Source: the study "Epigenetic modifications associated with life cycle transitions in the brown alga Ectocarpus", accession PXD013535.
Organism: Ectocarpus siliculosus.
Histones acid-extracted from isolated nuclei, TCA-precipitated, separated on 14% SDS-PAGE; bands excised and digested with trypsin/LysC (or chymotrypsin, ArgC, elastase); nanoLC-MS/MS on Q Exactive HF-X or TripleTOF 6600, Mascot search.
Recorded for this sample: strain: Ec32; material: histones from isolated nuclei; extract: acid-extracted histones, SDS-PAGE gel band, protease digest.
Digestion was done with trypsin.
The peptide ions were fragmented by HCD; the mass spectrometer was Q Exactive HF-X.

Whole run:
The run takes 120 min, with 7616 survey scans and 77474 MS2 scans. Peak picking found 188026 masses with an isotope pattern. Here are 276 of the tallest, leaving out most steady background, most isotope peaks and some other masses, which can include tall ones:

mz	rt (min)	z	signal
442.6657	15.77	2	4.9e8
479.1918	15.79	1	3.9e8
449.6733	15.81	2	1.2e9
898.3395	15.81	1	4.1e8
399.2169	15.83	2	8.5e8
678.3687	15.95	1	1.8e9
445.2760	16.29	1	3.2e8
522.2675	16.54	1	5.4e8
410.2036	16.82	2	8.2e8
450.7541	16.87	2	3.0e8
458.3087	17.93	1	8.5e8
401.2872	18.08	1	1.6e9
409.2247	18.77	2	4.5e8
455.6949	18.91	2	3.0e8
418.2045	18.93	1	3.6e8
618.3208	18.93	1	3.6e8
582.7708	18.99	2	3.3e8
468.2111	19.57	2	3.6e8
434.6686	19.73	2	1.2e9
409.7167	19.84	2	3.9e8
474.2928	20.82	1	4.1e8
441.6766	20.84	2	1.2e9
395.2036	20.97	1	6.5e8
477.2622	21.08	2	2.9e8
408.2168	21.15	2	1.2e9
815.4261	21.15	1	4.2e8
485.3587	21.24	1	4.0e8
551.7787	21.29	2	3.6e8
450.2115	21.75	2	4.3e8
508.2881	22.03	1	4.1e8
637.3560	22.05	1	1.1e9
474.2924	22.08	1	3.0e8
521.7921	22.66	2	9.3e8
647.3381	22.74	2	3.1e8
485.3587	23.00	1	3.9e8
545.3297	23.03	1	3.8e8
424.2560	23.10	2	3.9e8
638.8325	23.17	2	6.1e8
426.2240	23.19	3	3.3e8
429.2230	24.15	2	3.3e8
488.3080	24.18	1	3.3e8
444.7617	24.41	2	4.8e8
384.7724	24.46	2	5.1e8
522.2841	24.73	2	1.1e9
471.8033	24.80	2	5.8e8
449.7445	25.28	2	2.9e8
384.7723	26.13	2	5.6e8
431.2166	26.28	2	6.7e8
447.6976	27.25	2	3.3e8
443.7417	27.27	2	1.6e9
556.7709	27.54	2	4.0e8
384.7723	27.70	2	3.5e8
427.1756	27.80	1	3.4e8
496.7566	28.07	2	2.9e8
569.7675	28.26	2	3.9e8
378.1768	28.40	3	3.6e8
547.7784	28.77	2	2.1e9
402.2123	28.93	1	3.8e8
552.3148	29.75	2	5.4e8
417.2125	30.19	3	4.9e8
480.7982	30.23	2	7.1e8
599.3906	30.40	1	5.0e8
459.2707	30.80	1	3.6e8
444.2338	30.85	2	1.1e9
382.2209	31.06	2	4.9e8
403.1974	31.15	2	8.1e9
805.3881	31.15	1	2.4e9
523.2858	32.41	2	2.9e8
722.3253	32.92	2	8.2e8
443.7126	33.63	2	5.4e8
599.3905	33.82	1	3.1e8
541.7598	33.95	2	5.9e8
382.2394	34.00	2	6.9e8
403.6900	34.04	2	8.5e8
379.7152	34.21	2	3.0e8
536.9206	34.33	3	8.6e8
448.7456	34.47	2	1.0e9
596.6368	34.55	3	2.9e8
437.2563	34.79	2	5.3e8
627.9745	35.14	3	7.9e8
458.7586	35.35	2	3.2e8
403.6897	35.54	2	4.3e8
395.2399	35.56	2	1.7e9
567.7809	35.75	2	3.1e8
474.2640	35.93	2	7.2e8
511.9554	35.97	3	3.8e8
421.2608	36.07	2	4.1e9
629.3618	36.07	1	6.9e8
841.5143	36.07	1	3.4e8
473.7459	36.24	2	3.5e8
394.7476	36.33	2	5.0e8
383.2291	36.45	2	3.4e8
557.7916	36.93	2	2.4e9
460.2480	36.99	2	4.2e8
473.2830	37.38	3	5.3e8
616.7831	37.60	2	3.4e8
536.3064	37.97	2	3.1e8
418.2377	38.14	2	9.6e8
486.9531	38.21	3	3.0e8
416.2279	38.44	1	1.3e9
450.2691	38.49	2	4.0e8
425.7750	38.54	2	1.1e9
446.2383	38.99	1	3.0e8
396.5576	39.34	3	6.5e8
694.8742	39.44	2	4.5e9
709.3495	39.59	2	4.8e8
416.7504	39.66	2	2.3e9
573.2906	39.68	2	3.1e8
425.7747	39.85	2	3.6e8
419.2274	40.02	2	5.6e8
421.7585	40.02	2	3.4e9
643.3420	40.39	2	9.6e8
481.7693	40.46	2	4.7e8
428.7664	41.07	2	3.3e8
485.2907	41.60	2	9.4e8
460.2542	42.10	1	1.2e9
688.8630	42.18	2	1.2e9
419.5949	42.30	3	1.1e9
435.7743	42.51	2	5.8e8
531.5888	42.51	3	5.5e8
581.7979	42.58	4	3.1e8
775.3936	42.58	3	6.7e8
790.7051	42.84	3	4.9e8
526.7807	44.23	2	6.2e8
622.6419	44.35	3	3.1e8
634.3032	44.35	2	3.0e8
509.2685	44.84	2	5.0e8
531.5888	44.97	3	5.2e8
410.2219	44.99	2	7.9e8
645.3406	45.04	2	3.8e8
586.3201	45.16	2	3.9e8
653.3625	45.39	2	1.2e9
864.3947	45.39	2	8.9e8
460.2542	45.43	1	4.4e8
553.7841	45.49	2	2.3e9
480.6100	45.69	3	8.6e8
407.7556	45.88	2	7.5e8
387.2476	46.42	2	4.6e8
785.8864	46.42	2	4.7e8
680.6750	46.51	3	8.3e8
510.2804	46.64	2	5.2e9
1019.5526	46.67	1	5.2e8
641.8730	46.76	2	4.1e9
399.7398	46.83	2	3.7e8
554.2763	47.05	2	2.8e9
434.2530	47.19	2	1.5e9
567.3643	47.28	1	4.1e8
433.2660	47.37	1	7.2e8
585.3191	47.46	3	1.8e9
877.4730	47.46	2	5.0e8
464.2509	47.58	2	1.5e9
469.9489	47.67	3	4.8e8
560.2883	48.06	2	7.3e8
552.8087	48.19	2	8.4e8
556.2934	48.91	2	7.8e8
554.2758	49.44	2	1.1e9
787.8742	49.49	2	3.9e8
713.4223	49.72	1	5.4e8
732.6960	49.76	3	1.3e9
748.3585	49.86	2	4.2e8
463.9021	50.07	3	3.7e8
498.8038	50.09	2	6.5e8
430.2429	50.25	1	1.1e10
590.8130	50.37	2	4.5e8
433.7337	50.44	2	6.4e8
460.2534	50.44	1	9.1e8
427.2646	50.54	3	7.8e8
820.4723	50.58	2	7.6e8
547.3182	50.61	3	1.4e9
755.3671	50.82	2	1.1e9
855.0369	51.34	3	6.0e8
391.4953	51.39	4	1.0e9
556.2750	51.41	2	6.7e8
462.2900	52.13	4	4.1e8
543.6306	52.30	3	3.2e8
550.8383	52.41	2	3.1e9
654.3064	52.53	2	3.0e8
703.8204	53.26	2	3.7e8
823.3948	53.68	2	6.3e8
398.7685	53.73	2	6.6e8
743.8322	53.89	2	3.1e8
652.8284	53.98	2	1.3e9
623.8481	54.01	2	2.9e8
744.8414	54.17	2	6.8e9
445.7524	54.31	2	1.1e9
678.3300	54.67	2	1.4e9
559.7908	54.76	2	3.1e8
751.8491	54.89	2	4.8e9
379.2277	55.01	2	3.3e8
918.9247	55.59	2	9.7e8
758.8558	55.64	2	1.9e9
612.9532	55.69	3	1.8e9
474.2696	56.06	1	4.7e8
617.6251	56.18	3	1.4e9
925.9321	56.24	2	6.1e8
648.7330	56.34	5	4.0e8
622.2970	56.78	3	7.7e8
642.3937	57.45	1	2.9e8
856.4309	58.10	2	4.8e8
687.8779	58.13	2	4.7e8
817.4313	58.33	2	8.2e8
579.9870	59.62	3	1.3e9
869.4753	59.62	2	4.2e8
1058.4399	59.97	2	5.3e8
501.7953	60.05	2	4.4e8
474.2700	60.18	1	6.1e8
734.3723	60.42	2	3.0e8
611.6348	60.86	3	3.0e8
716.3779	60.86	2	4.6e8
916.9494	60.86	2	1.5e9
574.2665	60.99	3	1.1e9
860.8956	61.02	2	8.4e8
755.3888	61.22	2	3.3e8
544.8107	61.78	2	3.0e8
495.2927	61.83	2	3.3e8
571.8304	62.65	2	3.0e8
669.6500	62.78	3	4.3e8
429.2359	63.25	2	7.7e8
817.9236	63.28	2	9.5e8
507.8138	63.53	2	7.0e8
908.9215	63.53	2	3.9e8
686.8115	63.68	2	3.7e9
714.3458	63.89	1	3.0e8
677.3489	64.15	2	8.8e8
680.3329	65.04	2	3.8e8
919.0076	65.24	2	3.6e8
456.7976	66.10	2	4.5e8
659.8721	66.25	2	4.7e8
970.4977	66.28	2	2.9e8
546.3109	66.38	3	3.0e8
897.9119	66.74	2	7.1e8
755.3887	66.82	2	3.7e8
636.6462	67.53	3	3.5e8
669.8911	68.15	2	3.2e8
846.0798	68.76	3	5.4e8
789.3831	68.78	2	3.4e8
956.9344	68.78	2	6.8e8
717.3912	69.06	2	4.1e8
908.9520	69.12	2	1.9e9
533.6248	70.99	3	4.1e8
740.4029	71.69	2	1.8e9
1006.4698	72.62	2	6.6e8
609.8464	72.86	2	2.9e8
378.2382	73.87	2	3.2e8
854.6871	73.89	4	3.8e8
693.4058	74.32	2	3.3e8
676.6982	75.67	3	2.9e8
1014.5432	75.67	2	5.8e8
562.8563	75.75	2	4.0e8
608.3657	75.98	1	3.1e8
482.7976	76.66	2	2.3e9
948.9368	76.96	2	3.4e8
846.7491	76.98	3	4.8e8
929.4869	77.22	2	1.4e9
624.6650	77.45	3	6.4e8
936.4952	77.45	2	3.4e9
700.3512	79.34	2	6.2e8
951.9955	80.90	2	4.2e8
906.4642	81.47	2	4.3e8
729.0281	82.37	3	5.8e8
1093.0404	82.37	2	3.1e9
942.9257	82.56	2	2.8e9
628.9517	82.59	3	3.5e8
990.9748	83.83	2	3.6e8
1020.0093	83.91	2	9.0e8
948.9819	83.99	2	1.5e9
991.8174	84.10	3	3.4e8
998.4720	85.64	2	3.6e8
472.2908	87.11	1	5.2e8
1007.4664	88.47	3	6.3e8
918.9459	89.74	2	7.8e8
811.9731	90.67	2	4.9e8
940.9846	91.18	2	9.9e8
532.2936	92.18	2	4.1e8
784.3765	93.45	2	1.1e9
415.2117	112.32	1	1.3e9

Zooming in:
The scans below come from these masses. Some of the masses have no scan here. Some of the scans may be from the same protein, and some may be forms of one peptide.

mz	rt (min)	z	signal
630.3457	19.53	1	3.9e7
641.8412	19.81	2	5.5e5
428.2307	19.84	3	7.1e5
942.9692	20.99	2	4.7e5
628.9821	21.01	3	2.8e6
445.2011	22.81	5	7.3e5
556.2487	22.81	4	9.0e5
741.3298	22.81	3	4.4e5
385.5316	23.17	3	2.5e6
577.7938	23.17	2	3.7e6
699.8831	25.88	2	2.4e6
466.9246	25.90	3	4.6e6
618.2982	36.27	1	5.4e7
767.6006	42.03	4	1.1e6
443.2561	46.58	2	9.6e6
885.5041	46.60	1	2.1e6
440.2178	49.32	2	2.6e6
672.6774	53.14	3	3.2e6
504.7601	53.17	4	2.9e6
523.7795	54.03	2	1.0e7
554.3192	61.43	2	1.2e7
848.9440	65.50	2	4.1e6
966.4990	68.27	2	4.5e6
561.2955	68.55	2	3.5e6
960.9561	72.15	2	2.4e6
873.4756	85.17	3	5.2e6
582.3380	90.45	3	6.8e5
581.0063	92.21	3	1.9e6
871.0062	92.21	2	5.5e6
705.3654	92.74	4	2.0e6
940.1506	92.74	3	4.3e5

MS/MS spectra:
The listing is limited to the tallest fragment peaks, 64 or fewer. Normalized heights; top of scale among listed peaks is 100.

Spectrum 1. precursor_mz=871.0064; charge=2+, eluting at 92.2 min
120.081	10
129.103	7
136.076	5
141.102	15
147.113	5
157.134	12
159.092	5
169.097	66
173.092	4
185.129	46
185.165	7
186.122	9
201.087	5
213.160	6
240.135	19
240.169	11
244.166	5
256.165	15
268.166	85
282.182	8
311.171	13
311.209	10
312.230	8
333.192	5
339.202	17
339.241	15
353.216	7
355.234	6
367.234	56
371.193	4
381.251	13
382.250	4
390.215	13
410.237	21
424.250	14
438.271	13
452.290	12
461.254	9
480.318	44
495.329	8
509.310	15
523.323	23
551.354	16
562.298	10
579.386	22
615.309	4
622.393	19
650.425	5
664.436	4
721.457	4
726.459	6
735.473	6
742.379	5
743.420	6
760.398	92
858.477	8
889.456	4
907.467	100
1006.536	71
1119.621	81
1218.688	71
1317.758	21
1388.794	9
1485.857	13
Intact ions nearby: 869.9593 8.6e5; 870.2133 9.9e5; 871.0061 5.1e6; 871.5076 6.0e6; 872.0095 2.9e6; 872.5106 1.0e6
Labelled peaks:
* 147.113 = y1
* 333.192 = y2
* 390.215 = y3
* 461.254 = y4
* 562.298 = y5
* 760.398 = y7
* 907.467 = y8
* 1006.536 = y9
* 1119.621 = y10
* 1218.688 = y11
* 1317.758 = y12
* 1388.794 = y13
* 1485.857 = y14
* 743.420 = y14++
* 185.129 = b2
* 256.165 = b3
* 353.216 = b4
* 523.323 = b6
* 622.393 = b7
* 735.473 = b8
* 129.103 = y1-H2O
* 889.456 = y8-H2O
* 157.134 = a2
* 495.329 = a6
* 141.102 = int(AP-CO)
* 169.097 = int(AP)
* 173.092 = int(TA)
* 185.165 = int(VL-CO)
* 213.160 = int(VL)
* 240.135 = int(AAP)
* 268.166 = int(PAV)
* 311.171 = int(AAPA)
* 312.230 = int(VVL)
* 339.202 = int(APAV)
* 367.234 = int(PAVV)
* 371.193 = int(PTTA)
* 480.318 = int(PAVVL)
* 579.386 = int(PAVVLV)
* 120.081 = imm F
* 159.092 = imm W
Peptide matches:
  IAAPAVVLVFPTTAGWK (prob. 99%)
From: Insulysin isoform 1 (Esi_1103_0001, D7FHU5)

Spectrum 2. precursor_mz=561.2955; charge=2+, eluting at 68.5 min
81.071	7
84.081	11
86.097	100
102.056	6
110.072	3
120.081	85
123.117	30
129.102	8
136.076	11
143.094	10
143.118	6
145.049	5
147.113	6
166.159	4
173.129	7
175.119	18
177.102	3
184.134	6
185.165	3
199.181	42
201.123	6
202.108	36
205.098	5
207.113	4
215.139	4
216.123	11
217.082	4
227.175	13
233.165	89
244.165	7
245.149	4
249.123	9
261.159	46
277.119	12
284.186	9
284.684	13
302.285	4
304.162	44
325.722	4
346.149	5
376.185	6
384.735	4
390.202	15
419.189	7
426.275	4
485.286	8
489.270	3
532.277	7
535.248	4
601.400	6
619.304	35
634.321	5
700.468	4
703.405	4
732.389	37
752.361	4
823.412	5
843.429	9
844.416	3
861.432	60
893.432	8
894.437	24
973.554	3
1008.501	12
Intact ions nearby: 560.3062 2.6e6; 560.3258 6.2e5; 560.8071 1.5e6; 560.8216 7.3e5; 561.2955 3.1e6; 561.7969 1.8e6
Labelled peaks:
* 175.119 = y1
* 304.162 = y2
* 419.189 = y3
* 532.277 = y4
* 619.304 = y5
* 732.389 = y6
* 861.432 = y7
* 1008.501 = y8
* 261.159 = b2
* 390.202 = b3
* 703.405 = b6
* 843.429 = y7-H2O
* 233.165 = a2
* 173.129 = int(LS-CO)
* 201.123 = int(LS)
* 249.123 = int(FE-CO)
* 277.119 = int(FE)
* 86.097 = imm L/I
* 102.056 = imm E
* 120.081 = imm F
Peptide matches:
  LFELSLDER (prob. 99%)
From: Insulysin isoform 1 (Esi_1103_0001, D7FHU5)

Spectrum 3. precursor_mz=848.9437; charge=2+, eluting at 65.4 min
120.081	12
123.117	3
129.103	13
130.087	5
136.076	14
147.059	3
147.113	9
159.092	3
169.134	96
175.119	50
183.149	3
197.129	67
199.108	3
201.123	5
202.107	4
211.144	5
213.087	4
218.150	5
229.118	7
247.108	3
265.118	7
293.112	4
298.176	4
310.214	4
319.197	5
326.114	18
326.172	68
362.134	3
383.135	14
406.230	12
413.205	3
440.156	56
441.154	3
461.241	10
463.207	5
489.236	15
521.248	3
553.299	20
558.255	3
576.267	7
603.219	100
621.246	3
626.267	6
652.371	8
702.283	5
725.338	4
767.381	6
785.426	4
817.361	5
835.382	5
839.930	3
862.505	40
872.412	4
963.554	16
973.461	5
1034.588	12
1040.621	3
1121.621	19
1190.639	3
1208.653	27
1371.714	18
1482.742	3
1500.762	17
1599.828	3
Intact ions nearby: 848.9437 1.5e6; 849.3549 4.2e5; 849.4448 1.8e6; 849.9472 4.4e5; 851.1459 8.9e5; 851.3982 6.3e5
Labelled peaks:
* 147.113 = y1
* 218.150 = y2
* 319.197 = y3
* 406.230 = y4
* 553.299 = y5
* 652.371 = y6
* 862.505 = y8
* 963.554 = y9
* 1034.588 = y10
* 1121.621 = y11
* 1208.653 = y12
* 1371.714 = y13
* 1500.762 = y14
* 1599.828 = y15
* 197.129 = b2
* 326.172 = b3
* 489.236 = b4
* 576.267 = b5
* 835.382 = b8
* 129.103 = y1-H2O
* 130.087 = y1-NH3
* 201.123 = y2-NH3
* 1190.639 = y12-H2O
* 1482.742 = y14-H2O
* 558.255 = b5-H2O
* 169.134 = a2
* 298.176 = a3
* 461.241 = a4
* 183.149 = int(PL-CO)
* 199.108 = int(TP)
* 211.144 = int(PL)
* 229.118 = int(VE)
* 265.118 = int(EY-CO)
* 293.112 = int(EY)
* 310.214 = int(PLV)
* 120.081 = imm F
* 136.076 = imm Y
Peptide matches:
  PVEYSSATPLVFSTAK (prob. 99%)
From: Insulysin isoform 1 (Esi_1103_0001, D7FHU5)

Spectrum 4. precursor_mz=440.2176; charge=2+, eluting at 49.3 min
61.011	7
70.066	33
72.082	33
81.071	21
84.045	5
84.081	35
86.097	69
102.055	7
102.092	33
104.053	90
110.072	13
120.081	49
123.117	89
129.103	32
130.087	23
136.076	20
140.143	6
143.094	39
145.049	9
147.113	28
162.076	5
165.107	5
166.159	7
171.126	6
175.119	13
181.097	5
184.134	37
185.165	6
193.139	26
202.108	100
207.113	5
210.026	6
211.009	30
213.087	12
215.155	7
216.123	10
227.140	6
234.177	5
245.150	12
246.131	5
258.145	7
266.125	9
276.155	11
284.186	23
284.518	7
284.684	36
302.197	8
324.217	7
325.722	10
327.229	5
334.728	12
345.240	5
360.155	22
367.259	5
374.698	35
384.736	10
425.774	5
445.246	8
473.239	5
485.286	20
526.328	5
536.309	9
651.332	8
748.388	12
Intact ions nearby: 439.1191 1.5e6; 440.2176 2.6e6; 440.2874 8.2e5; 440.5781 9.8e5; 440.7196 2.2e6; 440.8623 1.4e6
Labelled peaks:
* 147.113 = y1
* 276.155 = y2
* 536.309 = y4
* 651.332 = y5
* 748.388 = y6
* 374.698 = y6++
* 129.103 = y1-H2O
* 130.087 = y1-NH3
* 258.145 = y2-H2O
* 360.155 = int(PDF)
* 473.239 = int(PDFI)
* 70.066 = imm P
* 84.045 = imm E-H2O
* 84.081 = imm K-NH3
* 86.097 = imm L/I
* 102.055 = imm E
* 104.053 = imm M
* 120.081 = imm F
Peptide matches:
  MPDFIEK (prob. 85%)
  something else (prob. 15%)
From: Insulysin isoform 1 (Esi_1103_0001, D7FHU5)

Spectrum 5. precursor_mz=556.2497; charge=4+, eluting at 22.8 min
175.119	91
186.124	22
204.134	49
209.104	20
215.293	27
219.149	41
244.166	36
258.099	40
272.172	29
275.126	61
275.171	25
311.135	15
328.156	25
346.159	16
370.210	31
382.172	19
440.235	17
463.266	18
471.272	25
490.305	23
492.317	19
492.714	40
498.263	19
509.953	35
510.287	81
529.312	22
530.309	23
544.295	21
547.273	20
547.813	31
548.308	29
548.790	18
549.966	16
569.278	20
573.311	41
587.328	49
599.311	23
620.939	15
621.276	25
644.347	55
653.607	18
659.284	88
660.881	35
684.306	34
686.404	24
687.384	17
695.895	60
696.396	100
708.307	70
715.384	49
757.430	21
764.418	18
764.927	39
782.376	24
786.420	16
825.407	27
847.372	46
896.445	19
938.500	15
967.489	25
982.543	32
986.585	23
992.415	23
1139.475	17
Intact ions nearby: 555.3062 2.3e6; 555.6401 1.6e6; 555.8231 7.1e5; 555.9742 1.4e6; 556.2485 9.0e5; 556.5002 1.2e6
Labelled peaks:
* 175.119 = y1
* 440.235 = y4
* 569.278 = y5
* 684.306 = y6
* 847.372 = y7
* 492.714 = y8++
* 620.939 = y15+++
* 659.284 = y16+++
* 708.307 = y17+++
* 219.149 = a2
* 621.276 = y15+++ M+1
Peptide matches:
  VFDENDRPQHHYDEHGAR (prob. 99%)
From: Smr domain-containing protein (Esi_0059_0013, D8LQ36)

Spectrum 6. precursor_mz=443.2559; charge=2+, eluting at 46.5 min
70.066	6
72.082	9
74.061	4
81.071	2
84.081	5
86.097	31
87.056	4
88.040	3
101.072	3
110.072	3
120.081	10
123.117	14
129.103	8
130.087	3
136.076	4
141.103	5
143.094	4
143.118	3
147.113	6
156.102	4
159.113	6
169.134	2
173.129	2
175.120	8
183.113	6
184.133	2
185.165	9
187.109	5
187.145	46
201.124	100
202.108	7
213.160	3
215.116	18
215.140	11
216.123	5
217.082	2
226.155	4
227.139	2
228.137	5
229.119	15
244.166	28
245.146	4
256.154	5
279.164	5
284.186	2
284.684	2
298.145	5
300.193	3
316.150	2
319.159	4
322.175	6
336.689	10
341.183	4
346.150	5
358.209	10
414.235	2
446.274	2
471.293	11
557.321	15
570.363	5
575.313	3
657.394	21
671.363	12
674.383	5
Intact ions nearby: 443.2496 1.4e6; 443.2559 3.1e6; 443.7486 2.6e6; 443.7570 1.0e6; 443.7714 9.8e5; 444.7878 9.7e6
Labelled peaks:
* 147.113 = y1
* 244.166 = y2
* 358.209 = y3
* 471.293 = y4
* 570.363 = y5
* 657.394 = y6
* 229.119 = b2
* 316.150 = b3
* 129.103 = y1-H2O
* 130.087 = y1-NH3
* 226.155 = y2-H2O
* 227.139 = y2-NH3
* 341.183 = y3-NH3
* 88.040 = a1
* 201.124 = a2
* 159.113 = int(SV-CO)
* 185.165 = int(VI-CO)
* 187.109 = int(SV)
* 213.160 = int(VI)
* 300.193 = int(LSV)
* 414.235 = int(SVIN)
* 70.066 = imm P
* 72.082 = imm V
* 84.081 = imm K-NH3
* 86.097 = imm L/I
* 87.056 = imm N
Peptide matches:
  DLSVINPK (prob. 99%)
From: Insulysin isoform 1 (Esi_1103_0001, D7FHU5)

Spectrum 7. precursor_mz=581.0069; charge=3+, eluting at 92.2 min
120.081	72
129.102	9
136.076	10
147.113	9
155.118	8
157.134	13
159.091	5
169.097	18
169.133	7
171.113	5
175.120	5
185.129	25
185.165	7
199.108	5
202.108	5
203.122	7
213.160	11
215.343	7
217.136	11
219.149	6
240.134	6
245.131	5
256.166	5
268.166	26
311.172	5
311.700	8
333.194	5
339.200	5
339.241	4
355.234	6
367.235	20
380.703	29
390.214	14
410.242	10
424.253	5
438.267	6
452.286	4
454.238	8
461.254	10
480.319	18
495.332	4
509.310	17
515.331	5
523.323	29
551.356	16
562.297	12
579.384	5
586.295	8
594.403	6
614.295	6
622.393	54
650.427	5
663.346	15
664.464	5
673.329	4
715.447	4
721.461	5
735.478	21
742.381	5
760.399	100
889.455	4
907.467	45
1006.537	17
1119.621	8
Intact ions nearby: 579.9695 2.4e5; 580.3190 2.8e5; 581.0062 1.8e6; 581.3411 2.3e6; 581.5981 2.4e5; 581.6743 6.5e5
The same neutral mass as scan 1, in a different charge state and at about the same time. Shared peaks include scan 1's y2, y3, y4, y5, y7, y8, y9 and y10.
Labelled peaks:
* 147.113 = y1
* 333.194 = y2
* 390.214 = y3
* 461.254 = y4
* 562.297 = y5
* 663.346 = y6
* 760.399 = y7
* 380.703 = y7++
* 907.467 = y8
* 454.238 = y8++
* 1006.537 = y9
* 1119.621 = y10
* 185.129 = b2
* 256.166 = b3
* 424.253 = b5
* 523.323 = b6
* 622.393 = b7
* 735.478 = b8
* 129.102 = y1-H2O
* 889.455 = y8-H2O
* 157.134 = a2
* 495.332 = a6
* 169.097 = int(AP)
* 171.113 = int(AV)
* 185.165 = int(VL-CO)
* 199.108 = int(PT)
* 213.160 = int(VL)
* 217.136 = int(FP-CO)
* 240.134 = int(AAP)
* 245.131 = int(FP)
* 268.166 = int(PAV)
* 311.172 = int(AAPA)
* 367.235 = int(PAVV)
* 480.319 = int(PAVVL)
* 579.384 = int(PAVVLV)
* 614.295 = int(PTTAGW)
* 120.081 = imm F
* 159.091 = imm W
Peptide matches:
  IAAPAVVLVFPTTAGWK (prob. 99%)
From: Insulysin isoform 1 (Esi_1103_0001, D7FHU5)

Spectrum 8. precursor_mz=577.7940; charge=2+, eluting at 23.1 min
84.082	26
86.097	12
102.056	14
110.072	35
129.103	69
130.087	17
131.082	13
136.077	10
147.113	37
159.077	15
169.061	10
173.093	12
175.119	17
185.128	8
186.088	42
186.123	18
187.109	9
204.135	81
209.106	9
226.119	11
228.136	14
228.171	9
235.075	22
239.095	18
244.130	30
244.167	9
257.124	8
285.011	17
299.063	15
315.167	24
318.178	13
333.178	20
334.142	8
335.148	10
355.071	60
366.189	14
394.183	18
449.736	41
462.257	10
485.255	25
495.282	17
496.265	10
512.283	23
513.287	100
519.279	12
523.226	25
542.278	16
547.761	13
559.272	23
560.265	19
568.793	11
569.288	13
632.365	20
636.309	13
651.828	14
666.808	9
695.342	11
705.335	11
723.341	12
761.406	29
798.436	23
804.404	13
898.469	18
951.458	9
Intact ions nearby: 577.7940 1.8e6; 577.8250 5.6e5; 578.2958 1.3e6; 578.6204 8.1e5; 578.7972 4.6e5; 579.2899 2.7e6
Labelled peaks:
* 147.113 = y1
* 204.135 = y2
* 333.178 = y3
* 519.279 = y5
* 632.365 = y6
* 761.406 = y7
* 898.469 = y8
* 449.736 = y8++
* 485.255 = y9++
* 542.278 = y10++
* 186.088 = b2
* 257.124 = b3
* 394.183 = b4
* 523.226 = b5
* 636.309 = b6
* 723.341 = b7
* 951.458 = b9
* 129.103 = y1-H2O
* 130.087 = y1-NH3
* 186.123 = y2-H2O
* 187.109 = y2-NH3
* 315.167 = y3-H2O
* 169.061 = b2-NH3
* 705.335 = b7-H2O
* 804.404 = b8-H2O
* 366.189 = a4
* 568.793 = precursor-H2O++
* 569.288 = precursor-NH3++
* 209.106 = int(AH)
* 84.082 = imm K-NH3
* 86.097 = imm L/I
* 102.056 = imm E
* 110.072 = imm H
Peptide matches:
  ANAHELSVEGK (prob. 99%)
From: Smr domain-containing protein (Esi_0059_0013, D8LQ36)

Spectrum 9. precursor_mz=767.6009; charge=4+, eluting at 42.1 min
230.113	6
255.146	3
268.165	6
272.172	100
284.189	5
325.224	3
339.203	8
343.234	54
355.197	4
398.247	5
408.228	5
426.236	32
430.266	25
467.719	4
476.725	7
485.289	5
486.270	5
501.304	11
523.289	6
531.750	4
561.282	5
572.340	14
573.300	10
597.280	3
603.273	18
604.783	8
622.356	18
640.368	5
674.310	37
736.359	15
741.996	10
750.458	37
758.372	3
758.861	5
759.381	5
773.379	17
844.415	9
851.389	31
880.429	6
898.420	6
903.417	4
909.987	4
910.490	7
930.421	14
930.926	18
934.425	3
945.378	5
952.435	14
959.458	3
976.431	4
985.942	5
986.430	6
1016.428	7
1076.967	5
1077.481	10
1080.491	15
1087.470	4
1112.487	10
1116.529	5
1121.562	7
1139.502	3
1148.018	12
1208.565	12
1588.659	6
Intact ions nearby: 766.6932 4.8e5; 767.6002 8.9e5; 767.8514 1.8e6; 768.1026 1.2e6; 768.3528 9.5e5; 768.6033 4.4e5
Labelled peaks:
* 272.172 = y2
* 603.273 = y5
* 674.310 = y6
* 773.379 = y7
* 844.415 = y8
* 1116.529 = y11
* 930.421 = y17++
* 486.270 = b4
* 573.300 = b5
* 736.359 = b6
* 851.389 = b7
* 952.435 = b8
* 476.725 = b8++
* 1080.491 = b9
* 1208.565 = b10
* 604.783 = b10++
* 976.431 = b16++
* 1076.967 = b18++
* 1112.487 = b19++
* 741.996 = b19+++
* 1148.018 = b20++
* 255.146 = y2-NH3
* 898.420 = y9-NH3
* 985.942 = y18-NH3++
* 934.425 = b8-H2O
* 467.719 = b8-H2O++
* 531.750 = b9-H2O++
* 1139.502 = b20-NH3++
* 230.113 = int(TQ)
* 597.280 = int(PYQHA)
* 930.926 = y17++ M+1
Peptide matches:
  RDLTSYDTQQPYQHAM[Oxidation]SNAAVASEDPR (prob. 99%)
From: Insulysin isoform 1 (Esi_1103_0001, D7FHU5)

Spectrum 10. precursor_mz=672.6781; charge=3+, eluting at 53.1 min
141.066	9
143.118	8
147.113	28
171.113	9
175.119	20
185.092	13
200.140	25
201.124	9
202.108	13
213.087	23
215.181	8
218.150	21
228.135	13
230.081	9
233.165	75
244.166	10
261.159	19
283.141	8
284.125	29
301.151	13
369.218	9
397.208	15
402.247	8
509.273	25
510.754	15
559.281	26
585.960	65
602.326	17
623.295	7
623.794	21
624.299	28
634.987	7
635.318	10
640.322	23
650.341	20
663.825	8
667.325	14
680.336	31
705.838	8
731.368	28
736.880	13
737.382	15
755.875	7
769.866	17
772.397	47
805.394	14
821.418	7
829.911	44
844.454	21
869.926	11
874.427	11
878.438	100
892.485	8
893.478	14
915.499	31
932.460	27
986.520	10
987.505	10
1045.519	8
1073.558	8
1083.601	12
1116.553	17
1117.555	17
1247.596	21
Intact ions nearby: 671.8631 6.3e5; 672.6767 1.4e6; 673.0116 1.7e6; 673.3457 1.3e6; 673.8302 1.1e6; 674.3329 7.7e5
Labelled peaks:
* 147.113 = y1
* 218.150 = y2
* 509.273 = y4
* 624.299 = y5
* 623.794 = y10++
* 680.336 = y11++
* 736.880 = y12++
* 772.397 = y13++
* 829.911 = y14++
* 878.438 = y15++
* 585.960 = y15+++
* 634.987 = y16+++
* 261.159 = b2
* 200.140 = y2-H2O
* 201.124 = y2-NH3
* 869.926 = y15-NH3++
* 233.165 = a2
* 284.125 = int(PDA)
* 397.208 = int(PDAI)
* 635.318 = y16+++ M+1
* 737.382 = y12++ M+1
Peptide matches:
  IFPDAIIHREEADYQAK (prob. 99%)
From: Smr domain-containing protein (Esi_0059_0013, D8LQ36)

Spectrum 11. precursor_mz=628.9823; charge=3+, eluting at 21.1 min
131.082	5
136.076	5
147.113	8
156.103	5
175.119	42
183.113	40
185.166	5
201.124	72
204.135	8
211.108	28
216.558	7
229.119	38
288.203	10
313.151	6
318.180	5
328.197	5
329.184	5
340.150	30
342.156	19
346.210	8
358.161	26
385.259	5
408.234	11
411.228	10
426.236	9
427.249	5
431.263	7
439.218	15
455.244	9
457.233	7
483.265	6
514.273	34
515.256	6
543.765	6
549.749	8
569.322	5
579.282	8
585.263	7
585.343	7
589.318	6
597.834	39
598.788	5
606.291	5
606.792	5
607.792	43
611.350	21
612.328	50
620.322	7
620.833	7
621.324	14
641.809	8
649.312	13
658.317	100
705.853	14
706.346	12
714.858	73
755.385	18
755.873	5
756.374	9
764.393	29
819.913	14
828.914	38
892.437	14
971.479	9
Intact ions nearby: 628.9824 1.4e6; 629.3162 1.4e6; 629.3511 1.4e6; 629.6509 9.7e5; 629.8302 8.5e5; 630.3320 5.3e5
Labelled peaks:
* 147.113 = y1
* 346.210 = y3
* 483.265 = y4
* 755.385 = y7
* 892.437 = y8
* 515.256 = y9++
* 543.765 = y10++
* 579.282 = y11++
* 607.792 = y12++
* 658.317 = y13++
* 714.858 = y14++
* 764.393 = y15++
* 828.914 = y16++
* 229.119 = b2
* 358.161 = b3
* 457.233 = b4
* 328.197 = y3-H2O
* 329.184 = y3-NH3
* 598.788 = y12-H2O++
* 649.312 = y13-H2O++
* 705.853 = y14-H2O++
* 706.346 = y14-NH3++
* 755.873 = y15-NH3++
* 819.913 = y16-H2O++
* 211.108 = b2-H2O
* 340.150 = b3-H2O
* 439.218 = b4-H2O
* 201.124 = a2
* 756.374 = y15-NH3++ M+1
Peptide matches:
  EVEVITGAGHHSQGHQAK (prob. 99%)
From: Smr domain-containing protein (Esi_0059_0013, D8LQ36)

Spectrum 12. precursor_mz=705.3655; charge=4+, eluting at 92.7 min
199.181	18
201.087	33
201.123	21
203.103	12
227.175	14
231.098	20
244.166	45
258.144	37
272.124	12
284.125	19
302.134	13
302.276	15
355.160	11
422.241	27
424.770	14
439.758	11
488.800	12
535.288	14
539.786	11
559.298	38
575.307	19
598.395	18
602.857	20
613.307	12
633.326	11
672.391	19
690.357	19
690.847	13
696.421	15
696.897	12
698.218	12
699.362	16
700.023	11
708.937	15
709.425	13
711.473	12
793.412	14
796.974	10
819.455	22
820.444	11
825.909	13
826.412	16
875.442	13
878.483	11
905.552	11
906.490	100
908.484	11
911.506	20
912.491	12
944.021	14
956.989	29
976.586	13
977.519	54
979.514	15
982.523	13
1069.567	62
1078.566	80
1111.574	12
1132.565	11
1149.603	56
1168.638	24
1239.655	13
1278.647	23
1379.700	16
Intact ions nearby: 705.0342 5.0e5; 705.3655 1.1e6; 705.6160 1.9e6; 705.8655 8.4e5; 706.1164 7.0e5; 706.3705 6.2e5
Labelled peaks:
* 422.241 = y3
* 559.298 = y4
* 672.391 = y5
* 819.455 = y6
* 977.519 = y8
* 1078.566 = y9
* 539.786 = y9++
* 1149.603 = y10
* 575.307 = y10++
* 1278.647 = y11
* 1379.700 = y12
* 690.357 = y12++
* 825.909 = y15++
* 875.442 = y16++
* 258.144 = b3
* 793.412 = b8
* 1069.567 = b10
* 535.288 = b10++
* 1168.638 = b11
* 1239.655 = b12
* 956.989 = b19++
* 1132.565 = y10-NH3
* 826.412 = b16-H2O++
* 201.087 = int(AE)
* 203.103 = int(TE-CO)
* 231.098 = int(TE)
* 272.124 = int(AEA)
* 284.125 = int(EAT-H2O)
* 302.134 = int(EAT)
Peptide matches:
  TGVLDLHGLYVAEATEATASFLHFQK (prob. 99%)
From: Smr domain-containing protein (Esi_0059_0013, D8LQ36)

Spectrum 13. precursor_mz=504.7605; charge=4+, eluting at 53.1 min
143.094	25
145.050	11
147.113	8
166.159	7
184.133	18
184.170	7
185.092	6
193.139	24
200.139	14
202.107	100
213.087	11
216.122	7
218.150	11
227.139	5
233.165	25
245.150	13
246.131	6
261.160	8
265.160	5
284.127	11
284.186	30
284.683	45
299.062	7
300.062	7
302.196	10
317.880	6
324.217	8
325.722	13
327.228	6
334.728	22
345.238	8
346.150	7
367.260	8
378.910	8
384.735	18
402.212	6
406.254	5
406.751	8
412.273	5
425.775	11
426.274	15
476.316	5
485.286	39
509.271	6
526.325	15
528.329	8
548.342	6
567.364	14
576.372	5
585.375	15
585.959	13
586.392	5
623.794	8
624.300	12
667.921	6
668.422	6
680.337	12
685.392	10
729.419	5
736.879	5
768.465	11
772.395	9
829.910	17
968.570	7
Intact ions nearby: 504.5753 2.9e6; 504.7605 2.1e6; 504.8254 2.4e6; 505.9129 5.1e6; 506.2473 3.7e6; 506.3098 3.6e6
Same neutral mass as scan 10, at another charge and at about the same time. Shared peaks include that scan's y4, y5, y10++, y11++, y12++, y13++, y14++ and y15+++.
Labelled peaks:
* 147.113 = y1
* 218.150 = y2
* 509.271 = y4
* 624.300 = y5
* 623.794 = y10++
* 680.337 = y11++
* 736.879 = y12++
* 772.395 = y13++
* 829.910 = y14++
* 585.959 = y15+++
* 261.160 = b2
* 200.139 = y2-H2O
* 233.165 = a2
Peptide matches:
  IFPDAIIHREEADYQAK (prob. 99%)
From: Smr domain-containing protein (Esi_0059_0013, D8LQ36)

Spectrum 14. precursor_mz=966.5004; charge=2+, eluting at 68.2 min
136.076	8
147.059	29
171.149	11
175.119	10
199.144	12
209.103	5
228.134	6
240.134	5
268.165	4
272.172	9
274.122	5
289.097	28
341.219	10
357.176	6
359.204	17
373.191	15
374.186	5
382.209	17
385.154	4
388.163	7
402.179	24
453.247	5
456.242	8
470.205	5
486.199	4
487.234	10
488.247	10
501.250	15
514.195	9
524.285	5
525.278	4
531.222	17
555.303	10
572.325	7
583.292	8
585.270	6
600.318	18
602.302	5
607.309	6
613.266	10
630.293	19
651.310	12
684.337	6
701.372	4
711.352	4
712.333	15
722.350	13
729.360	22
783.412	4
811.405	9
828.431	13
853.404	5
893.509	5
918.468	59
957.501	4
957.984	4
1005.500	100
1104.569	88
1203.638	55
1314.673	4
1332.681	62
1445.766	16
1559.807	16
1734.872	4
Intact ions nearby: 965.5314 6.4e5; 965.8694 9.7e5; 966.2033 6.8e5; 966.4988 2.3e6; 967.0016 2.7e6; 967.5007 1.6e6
Labelled peaks:
* 175.119 = y1
* 272.172 = y2
* 359.204 = y3
* 488.247 = y4
* 651.310 = y5
* 722.350 = y6
* 918.468 = y8
* 1005.500 = y9
* 1104.569 = y10
* 1203.638 = y11
* 1332.681 = y12
* 1445.766 = y13
* 1559.807 = y14
* 199.144 = b2
* 373.191 = b3
* 487.234 = b4
* 600.318 = b5
* 729.360 = b6
* 828.431 = b7
* 1314.673 = y12-H2O
* 470.205 = b4-NH3
* 583.292 = b5-NH3
* 711.352 = b6-H2O
* 712.333 = b6-NH3
* 811.405 = b7-NH3
* 171.149 = a2
* 572.325 = a5
* 957.501 = precursor-H2O++
* 957.984 = precursor-NH3++
* 228.134 = int(NL)
* 268.165 = int(PVA)
* 274.122 = int(VC[Propionamide])
* 289.097 = int(C[Propionamide]N)
* 357.176 = int(NLE)
* 388.163 = int(VC[Propionamide]N)
* 402.179 = int(C[Propionamide]NL)
* 456.242 = int(NLEV)
* 501.250 = int(VC[Propionamide]NL)
* 531.222 = int(C[Propionamide]NLE)
* 136.076 = imm Y
Peptide matches:
  VVC[Propionamide]NLEVVSPVAYESPR (prob. 90%)
From: Insulysin isoform 1 (Esi_1103_0001, D7FHU5)

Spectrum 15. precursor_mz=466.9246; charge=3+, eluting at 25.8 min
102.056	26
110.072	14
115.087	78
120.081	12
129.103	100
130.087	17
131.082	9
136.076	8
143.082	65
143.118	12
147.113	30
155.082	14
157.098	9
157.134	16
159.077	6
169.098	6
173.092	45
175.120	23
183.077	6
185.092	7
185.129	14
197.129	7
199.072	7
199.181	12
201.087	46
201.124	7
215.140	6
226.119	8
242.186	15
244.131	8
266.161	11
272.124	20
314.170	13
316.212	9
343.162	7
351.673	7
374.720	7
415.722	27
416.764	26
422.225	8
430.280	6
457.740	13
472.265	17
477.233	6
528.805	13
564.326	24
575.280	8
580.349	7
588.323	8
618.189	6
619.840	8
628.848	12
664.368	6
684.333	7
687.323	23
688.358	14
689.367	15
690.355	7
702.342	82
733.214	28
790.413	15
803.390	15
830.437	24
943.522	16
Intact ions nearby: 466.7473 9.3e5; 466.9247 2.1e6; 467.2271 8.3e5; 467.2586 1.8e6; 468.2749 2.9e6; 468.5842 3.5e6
Labelled peaks:
* 147.113 = y1
* 477.233 = y4
* 702.342 = y6
* 351.673 = y6++
* 830.437 = y7
* 415.722 = y7++
* 943.522 = y8
* 472.265 = y8++
* 528.805 = y9++
* 564.326 = y10++
* 628.848 = y11++
* 664.368 = y12++
* 143.082 = b2
* 272.124 = b3
* 343.162 = b4
* 129.103 = y1-H2O
* 130.087 = y1-NH3
* 173.092 = y3-H2O++
* 684.333 = y6-H2O
* 619.840 = y11-H2O++
* 115.087 = a2
* 244.131 = a3
* 157.134 = int(AI-CO)
* 183.077 = int(AE-H2O)
* 185.129 = int(AI)
* 201.087 = int(AE)
* 226.119 = int(PQ)
* 242.186 = int(IK)
* 314.170 = int(EAI)
* 102.056 = imm E
Peptide matches:
  AAEAIIKPQNSEK (prob. 99%)
From: Smr domain-containing protein (Esi_0059_0013, D8LQ36)

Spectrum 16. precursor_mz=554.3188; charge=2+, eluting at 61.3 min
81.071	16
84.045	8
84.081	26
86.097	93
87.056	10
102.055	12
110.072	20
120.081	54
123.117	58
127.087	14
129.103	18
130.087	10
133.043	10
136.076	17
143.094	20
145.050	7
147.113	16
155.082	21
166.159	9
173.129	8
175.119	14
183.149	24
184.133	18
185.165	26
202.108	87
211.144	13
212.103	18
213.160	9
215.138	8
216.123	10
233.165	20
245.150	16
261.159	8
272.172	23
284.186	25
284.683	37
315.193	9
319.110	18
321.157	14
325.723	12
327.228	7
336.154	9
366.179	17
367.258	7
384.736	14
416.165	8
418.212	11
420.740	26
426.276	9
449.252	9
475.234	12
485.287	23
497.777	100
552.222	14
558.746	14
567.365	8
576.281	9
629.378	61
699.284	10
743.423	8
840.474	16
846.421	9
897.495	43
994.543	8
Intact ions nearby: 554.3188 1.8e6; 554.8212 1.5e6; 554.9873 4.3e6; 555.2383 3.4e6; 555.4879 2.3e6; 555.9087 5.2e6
Labelled peaks:
* 175.119 = y1
* 272.172 = y2
* 629.378 = y5
* 315.193 = y5++
* 743.423 = y6
* 840.474 = y7
* 420.740 = y7++
* 897.495 = y8
* 449.252 = y8++
* 994.543 = y9
* 497.777 = y9++
* 211.144 = b2
* 183.149 = a2
* 366.179 = int(PGPN)
* 86.097 = imm L/I
* 87.056 = imm N
* 120.081 = imm F
Peptide matches:
  LPGPNPFIPR (prob. 99%)
From: Insulysin isoform 1 (Esi_1103_0001, D7FHU5)

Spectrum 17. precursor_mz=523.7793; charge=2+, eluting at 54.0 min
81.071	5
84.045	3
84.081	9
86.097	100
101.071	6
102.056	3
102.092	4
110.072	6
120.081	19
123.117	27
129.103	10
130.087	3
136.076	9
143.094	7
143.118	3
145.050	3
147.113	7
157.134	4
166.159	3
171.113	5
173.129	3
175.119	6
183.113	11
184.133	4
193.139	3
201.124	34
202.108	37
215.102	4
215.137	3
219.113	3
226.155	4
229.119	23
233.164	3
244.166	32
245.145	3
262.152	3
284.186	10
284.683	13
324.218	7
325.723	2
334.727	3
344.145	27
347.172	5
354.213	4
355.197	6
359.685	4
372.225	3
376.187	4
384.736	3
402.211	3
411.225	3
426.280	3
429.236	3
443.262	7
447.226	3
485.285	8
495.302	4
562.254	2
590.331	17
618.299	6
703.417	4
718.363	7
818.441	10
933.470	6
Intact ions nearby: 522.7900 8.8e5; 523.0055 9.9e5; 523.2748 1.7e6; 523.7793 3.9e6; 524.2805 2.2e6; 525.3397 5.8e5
Labelled peaks:
* 147.113 = y1
* 244.166 = y2
* 372.225 = y3
* 443.262 = y4
* 590.331 = y5
* 703.417 = y6
* 818.441 = y7
* 933.470 = y8
* 229.119 = b2
* 344.145 = b3
* 129.103 = y1-H2O
* 130.087 = y1-NH3
* 226.155 = y2-H2O
* 354.213 = y3-H2O
* 355.197 = y3-NH3
* 201.124 = a2
* 219.113 = int(FA)
* 347.172 = int(FAQ)
* 376.187 = int(DIF)
* 447.226 = int(DIFA)
* 84.045 = imm Q-NH3
* 84.081 = imm K-NH3
* 86.097 = imm L/I
* 101.071 = imm Q
* 120.081 = imm F
Peptide matches:
  LDDIFAQPK (prob. 99%)
From: Insulysin isoform 1 (Esi_1103_0001, D7FHU5)

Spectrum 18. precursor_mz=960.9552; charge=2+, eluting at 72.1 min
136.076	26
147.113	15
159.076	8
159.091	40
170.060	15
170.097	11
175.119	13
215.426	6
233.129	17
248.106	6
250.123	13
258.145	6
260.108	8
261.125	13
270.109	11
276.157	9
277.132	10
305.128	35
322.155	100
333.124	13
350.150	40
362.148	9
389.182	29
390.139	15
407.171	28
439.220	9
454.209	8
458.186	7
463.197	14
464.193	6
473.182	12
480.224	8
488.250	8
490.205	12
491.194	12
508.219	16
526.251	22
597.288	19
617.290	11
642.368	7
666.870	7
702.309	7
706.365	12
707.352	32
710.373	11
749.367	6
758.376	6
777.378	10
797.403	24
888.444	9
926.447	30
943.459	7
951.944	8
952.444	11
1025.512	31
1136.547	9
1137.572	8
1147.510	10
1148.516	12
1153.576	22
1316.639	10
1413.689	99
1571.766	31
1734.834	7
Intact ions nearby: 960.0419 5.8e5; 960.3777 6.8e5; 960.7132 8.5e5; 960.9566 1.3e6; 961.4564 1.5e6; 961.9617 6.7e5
Labelled peaks:
* 147.113 = y1
* 276.157 = y2
* 439.220 = y3
* 526.251 = y4
* 597.288 = y5
* 710.373 = y6
* 797.403 = y7
* 926.447 = y8
* 1025.512 = y9
* 1153.576 = y10
* 1316.639 = y11
* 1413.689 = y12
* 707.352 = y12++
* 1571.766 = y14
* 1734.834 = y15
* 350.150 = b2
* 407.171 = b3
* 508.219 = b4
* 258.145 = y2-H2O
* 1136.547 = y10-NH3
* 749.367 = y13-NH3++
* 777.378 = y14-H2O++
* 490.205 = b4-H2O
* 322.155 = a2
* 480.224 = a4
* 951.944 = precursor-H2O++
* 952.444 = precursor-NH3++
* 159.076 = int(GT)
* 233.129 = int(PY-CO)
* 261.125 = int(PY)
* 389.182 = int(PYQ)
* 488.250 = int(PYQV)
* 617.290 = int(PYQVE)
* 136.076 = imm Y
* 159.091 = imm W
Peptide matches:
  WYGTPYQVESLASYEK (prob. 99%)
From: Insulysin isoform 1 (Esi_1103_0001, D7FHU5)

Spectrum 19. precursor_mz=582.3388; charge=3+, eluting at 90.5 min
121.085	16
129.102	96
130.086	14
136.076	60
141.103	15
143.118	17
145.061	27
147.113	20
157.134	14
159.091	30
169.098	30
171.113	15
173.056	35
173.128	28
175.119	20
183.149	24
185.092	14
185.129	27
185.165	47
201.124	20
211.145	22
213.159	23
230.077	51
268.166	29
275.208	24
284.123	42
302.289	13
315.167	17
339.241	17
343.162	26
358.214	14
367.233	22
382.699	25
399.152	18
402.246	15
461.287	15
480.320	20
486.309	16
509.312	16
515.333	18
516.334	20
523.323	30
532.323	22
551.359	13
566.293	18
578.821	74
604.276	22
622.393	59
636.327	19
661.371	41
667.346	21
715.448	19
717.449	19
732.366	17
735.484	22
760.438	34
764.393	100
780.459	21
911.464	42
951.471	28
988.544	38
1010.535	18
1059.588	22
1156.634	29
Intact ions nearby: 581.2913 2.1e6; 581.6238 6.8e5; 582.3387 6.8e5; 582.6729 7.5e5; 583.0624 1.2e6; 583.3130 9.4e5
Compared with scan 7, this peptide measures about 4.00 Da heavier. Shared peaks include scan 7's b2, b6, b7, b8 and y1. Shifted by that mass, divided by the ion's charge: that scan's y5 to 566.293, y6 to 667.346, y7 to 764.393, y7++ to 382.699, y8 to 911.464.
Labelled peaks:
* 147.113 = y1
* 169.098 = y2++
* 566.293 = y5
* 667.346 = y6
* 764.393 = y7
* 382.699 = y7++
* 911.464 = y8
* 1010.535 = y9
* 185.129 = b2
* 523.323 = b6
* 622.393 = b7
* 735.484 = b8
* 129.102 = y1-H2O
* 130.086 = y1-NH3
* 157.134 = a2
* 268.166 = int(PAV)
* 367.233 = int(PAVV)
* 480.320 = int(PAVVL)
* 159.091 = imm W
Peptide matches:
  IAAPAVVLVFPTTAGW[Trp->Kynurenin]K (prob. 85%)
  something else (prob. 15%)
From: Insulysin isoform 1 (Esi_1103_0001, D7FHU5)

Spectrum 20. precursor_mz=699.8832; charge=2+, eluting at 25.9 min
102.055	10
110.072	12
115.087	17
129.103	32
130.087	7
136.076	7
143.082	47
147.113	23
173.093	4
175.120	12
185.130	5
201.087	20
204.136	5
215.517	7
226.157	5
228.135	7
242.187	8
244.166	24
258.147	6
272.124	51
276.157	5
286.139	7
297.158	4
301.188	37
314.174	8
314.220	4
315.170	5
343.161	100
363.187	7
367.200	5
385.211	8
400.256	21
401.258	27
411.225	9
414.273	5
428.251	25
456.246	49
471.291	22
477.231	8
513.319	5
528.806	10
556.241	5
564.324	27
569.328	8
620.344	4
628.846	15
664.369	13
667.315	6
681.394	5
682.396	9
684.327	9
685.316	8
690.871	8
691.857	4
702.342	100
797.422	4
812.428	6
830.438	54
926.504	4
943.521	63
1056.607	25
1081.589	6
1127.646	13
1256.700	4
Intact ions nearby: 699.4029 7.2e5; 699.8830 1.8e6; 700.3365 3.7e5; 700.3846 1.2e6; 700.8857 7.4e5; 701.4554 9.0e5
The same neutral mass as scan 15, in a different charge state and at about the same time. Recurring here: that scan's y4, y6, y7, y8, y9++, y10++, y11++ and y12++.
Labelled peaks:
* 147.113 = y1
* 276.157 = y2
* 363.187 = y3
* 477.231 = y4
* 702.342 = y6
* 830.438 = y7
* 943.521 = y8
* 1056.607 = y9
* 528.806 = y9++
* 1127.646 = y10
* 564.324 = y10++
* 628.846 = y11++
* 664.369 = y12++
* 143.082 = b2
* 272.124 = b3
* 343.161 = b4
* 456.246 = b5
* 569.328 = b6
* 129.103 = y1-H2O
* 130.087 = y1-NH3
* 258.147 = y2-H2O
* 684.327 = y6-H2O
* 685.316 = y6-NH3
* 812.428 = y7-H2O
* 115.087 = a2
* 428.251 = a5
* 173.093 = int(AE-CO)
* 185.130 = int(AI)
* 201.087 = int(AE)
* 226.157 = int(KP)
* 242.187 = int(IK)
* 385.211 = int(AEAI)
* 102.055 = imm E
Peptide matches:
  AAEAIIKPQNSEK (prob. 99%)
From: Smr domain-containing protein (Esi_0059_0013, D8LQ36)

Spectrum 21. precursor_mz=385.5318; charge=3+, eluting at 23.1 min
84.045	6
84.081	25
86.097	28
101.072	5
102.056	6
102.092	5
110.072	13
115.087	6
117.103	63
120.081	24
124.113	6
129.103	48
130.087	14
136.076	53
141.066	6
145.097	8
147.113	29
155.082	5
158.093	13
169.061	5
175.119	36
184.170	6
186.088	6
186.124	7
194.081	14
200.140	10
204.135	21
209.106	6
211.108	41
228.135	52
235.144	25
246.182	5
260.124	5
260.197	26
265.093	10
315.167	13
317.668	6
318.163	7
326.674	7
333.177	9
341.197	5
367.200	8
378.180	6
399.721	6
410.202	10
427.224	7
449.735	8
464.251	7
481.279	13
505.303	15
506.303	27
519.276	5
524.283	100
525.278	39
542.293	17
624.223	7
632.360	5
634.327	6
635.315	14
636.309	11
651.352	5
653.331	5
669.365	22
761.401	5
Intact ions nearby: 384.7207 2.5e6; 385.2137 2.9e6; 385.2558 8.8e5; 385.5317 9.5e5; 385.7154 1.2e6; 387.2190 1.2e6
The same neutral mass as scan 8, in a different charge state and at about the same time. Shared peaks include scan 8's b6, y1, y2, y3, y5, y6, y7 and y8++.
Labelled peaks:
* 147.113 = y1
* 204.135 = y2
* 333.177 = y3
* 519.276 = y5
* 632.360 = y6
* 761.401 = y7
* 449.735 = y8++
* 186.088 = b2
* 636.309 = b6
* 129.103 = y1-H2O
* 130.087 = y1-NH3
* 186.124 = y2-H2O
* 315.167 = y3-H2O
* 169.061 = b2-NH3
* 158.093 = a2
* 84.045 = imm E-H2O
* 84.081 = imm K-NH3
* 86.097 = imm L/I
* 102.056 = imm E
* 110.072 = imm H
Peptide matches:
  ANAHELSVEGK (prob. 99%)
From: Smr domain-containing protein (Esi_0059_0013, D8LQ36)

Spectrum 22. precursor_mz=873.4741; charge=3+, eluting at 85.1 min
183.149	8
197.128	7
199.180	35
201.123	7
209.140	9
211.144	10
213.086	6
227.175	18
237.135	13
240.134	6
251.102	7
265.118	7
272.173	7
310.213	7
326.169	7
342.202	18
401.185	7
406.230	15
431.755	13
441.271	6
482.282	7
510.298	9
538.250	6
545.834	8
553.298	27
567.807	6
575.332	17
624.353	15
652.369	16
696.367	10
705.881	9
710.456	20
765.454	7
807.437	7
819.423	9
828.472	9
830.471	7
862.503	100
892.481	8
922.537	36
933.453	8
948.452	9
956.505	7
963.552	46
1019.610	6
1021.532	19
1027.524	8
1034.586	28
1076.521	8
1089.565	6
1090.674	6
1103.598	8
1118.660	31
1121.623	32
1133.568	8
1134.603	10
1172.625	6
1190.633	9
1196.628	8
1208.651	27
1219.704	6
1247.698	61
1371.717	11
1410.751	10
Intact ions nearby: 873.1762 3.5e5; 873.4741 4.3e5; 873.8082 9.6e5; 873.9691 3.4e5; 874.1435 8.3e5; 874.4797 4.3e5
Against scan 3, the neutral mass is about 921.53 Da heavier. Shared peaks include that scan's y5, y6, y8, y9, y10, y11, y12 and y13. Shifted by that mass: scan 3's b2 to 1118.660 (b10 here), b3 to 1247.698 (b11 here), b4 to 1410.751 (b12 here).
Labelled peaks:
* 406.230 = y4
* 553.298 = y5
* 652.369 = y6
* 765.454 = y7
* 862.503 = y8
* 431.755 = y8++
* 963.552 = y9
* 482.282 = y9++
* 1034.586 = y10
* 1121.623 = y11
* 1208.651 = y12
* 1371.717 = y13
* 1089.565 = y20++
* 1196.628 = y22++
* 227.175 = b2
* 342.202 = b3
* 441.271 = b4
* 710.456 = b6
* 922.537 = b8
* 510.298 = b9++
* 1118.660 = b10
* 1247.698 = b11
* 624.353 = b11++
* 1410.751 = b12
* 705.881 = b12++
* 201.123 = y2-NH3
* 1103.598 = y11-H2O
* 1190.633 = y12-H2O
* 819.423 = b15-H2O++
* 199.180 = a2
* 1219.704 = a11
* 183.149 = int(PL-CO)
* 197.128 = int(PV)
* 211.144 = int(PL)
* 213.086 = int(PD)
* 251.102 = int(YS)
* 310.213 = int(PLV)
* 326.169 = int(PVE)
* 538.250 = int(PDPVE)
Peptide matches:
  LLDVLRPDPVEYSSATPLVFSTAK (prob. 99%)
From: Insulysin isoform 1 (Esi_1103_0001, D7FHU5)

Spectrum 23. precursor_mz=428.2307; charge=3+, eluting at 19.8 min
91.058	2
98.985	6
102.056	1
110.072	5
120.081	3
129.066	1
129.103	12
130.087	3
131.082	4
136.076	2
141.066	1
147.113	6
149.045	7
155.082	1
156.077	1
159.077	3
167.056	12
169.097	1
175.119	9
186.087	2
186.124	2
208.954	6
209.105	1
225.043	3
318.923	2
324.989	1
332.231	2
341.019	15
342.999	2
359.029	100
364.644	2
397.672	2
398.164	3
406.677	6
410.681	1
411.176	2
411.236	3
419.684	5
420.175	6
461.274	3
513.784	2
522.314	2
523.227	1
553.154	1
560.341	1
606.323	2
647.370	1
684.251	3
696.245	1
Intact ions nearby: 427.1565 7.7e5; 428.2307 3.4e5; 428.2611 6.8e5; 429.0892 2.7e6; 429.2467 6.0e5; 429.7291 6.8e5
Against scan 21, the neutral mass is about 128.10 Da heavier. Shared peaks include scan 21's b2 and y1. Shifted by that mass, divided by the ion's charge: scan 21's y2 to 332.231 (y3 here), y3 to 461.274 (y4 here), y5 to 647.370 (y6 here), y8++ to 513.784 (y9++ here).
Labelled peaks:
* 147.113 = y1
* 332.231 = y3
* 461.274 = y4
* 560.341 = y5
* 647.370 = y6
* 513.784 = y9++
* 606.323 = y11++
* 186.087 = b2
* 523.227 = b5
* 129.103 = y1-H2O
* 130.087 = y1-NH3
* 102.056 = imm E
* 110.072 = imm H
Peptide matches:
  ANAHELSVEGKK (prob. 90%)
From: Smr domain-containing protein (Esi_0059_0013, D8LQ36)

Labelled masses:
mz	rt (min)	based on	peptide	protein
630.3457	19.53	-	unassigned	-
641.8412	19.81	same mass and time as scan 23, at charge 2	ANAHELSVEGKK	Smr domain-containing protein (D8LQ36)
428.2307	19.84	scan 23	ANAHELSVEGKK	Smr domain-containing protein (D8LQ36)
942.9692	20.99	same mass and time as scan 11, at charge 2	EVEVITGAGHHSQGHQAK	Smr domain-containing protein (D8LQ36)
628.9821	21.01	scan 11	EVEVITGAGHHSQGHQAK	Smr domain-containing protein (D8LQ36)
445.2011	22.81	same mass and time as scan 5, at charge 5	VFDENDRPQHHYDEHGAR	Smr domain-containing protein (D8LQ36)
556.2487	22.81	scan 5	VFDENDRPQHHYDEHGAR	Smr domain-containing protein (D8LQ36)
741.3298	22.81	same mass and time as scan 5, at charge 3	VFDENDRPQHHYDEHGAR	Smr domain-containing protein (D8LQ36)
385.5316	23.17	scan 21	ANAHELSVEGK	Smr domain-containing protein (D8LQ36)
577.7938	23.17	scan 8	ANAHELSVEGK	Smr domain-containing protein (D8LQ36)
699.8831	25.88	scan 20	AAEAIIKPQNSEK	Smr domain-containing protein (D8LQ36)
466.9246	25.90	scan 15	AAEAIIKPQNSEK	Smr domain-containing protein (D8LQ36)
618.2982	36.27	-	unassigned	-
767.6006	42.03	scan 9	RDLTSYDTQQPYQHAM[Oxidation]SNAAVASEDPR	Insulysin isoform 1 (D7FHU5)
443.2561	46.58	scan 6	DLSVINPK	Insulysin isoform 1 (D7FHU5)
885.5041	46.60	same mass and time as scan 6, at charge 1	DLSVINPK	Insulysin isoform 1 (D7FHU5)
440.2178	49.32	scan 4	MPDFIEK	Insulysin isoform 1 (D7FHU5)
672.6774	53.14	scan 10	IFPDAIIHREEADYQAK	Smr domain-containing protein (D8LQ36)
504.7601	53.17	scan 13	IFPDAIIHREEADYQAK	Smr domain-containing protein (D8LQ36)
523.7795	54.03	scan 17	LDDIFAQPK	Insulysin isoform 1 (D7FHU5)
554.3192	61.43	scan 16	LPGPNPFIPR	Insulysin isoform 1 (D7FHU5)
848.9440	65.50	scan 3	PVEYSSATPLVFSTAK	Insulysin isoform 1 (D7FHU5)
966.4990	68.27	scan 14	VVC[Propionamide]NLEVVSPVAYESPR	Insulysin isoform 1 (D7FHU5)
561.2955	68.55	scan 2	LFELSLDER	Insulysin isoform 1 (D7FHU5)
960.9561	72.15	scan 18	WYGTPYQVESLASYEK	Insulysin isoform 1 (D7FHU5)
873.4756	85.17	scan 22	LLDVLRPDPVEYSSATPLVFSTAK	Insulysin isoform 1 (D7FHU5)
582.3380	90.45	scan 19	IAAPAVVLVFPTTAGW[Trp->Kynurenin]K	Insulysin isoform 1 (D7FHU5)
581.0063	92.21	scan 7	IAAPAVVLVFPTTAGWK	Insulysin isoform 1 (D7FHU5)
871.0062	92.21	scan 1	IAAPAVVLVFPTTAGWK	Insulysin isoform 1 (D7FHU5)
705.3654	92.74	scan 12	TGVLDLHGLYVAEATEATASFLHFQK	Smr domain-containing protein (D8LQ36)
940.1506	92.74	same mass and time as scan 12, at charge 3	TGVLDLHGLYVAEATEATASFLHFQK	Smr domain-containing protein (D8LQ36)

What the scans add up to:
- Scans 1, 2, 3, 4, 6, 7, 9, 14, 16, 17, 18, 19 and 22: 11 peptides of Insulysin isoform 1 (Esi_1103_0001, D7FHU5). These scans cover residues 31-54, 66-81, 94-111, 121-137, 142-167, 174-182, 217-223 and 248-274 of its 320 residues.
- Scans 5, 8, 10, 11, 12, 13, 15, 20, 21 and 23: 7 peptides of Smr domain-containing protein (Esi_0059_0013, D8LQ36). These scans cover residues 113-147, 166-177, 189-227 and 234-251 of its 291 residues.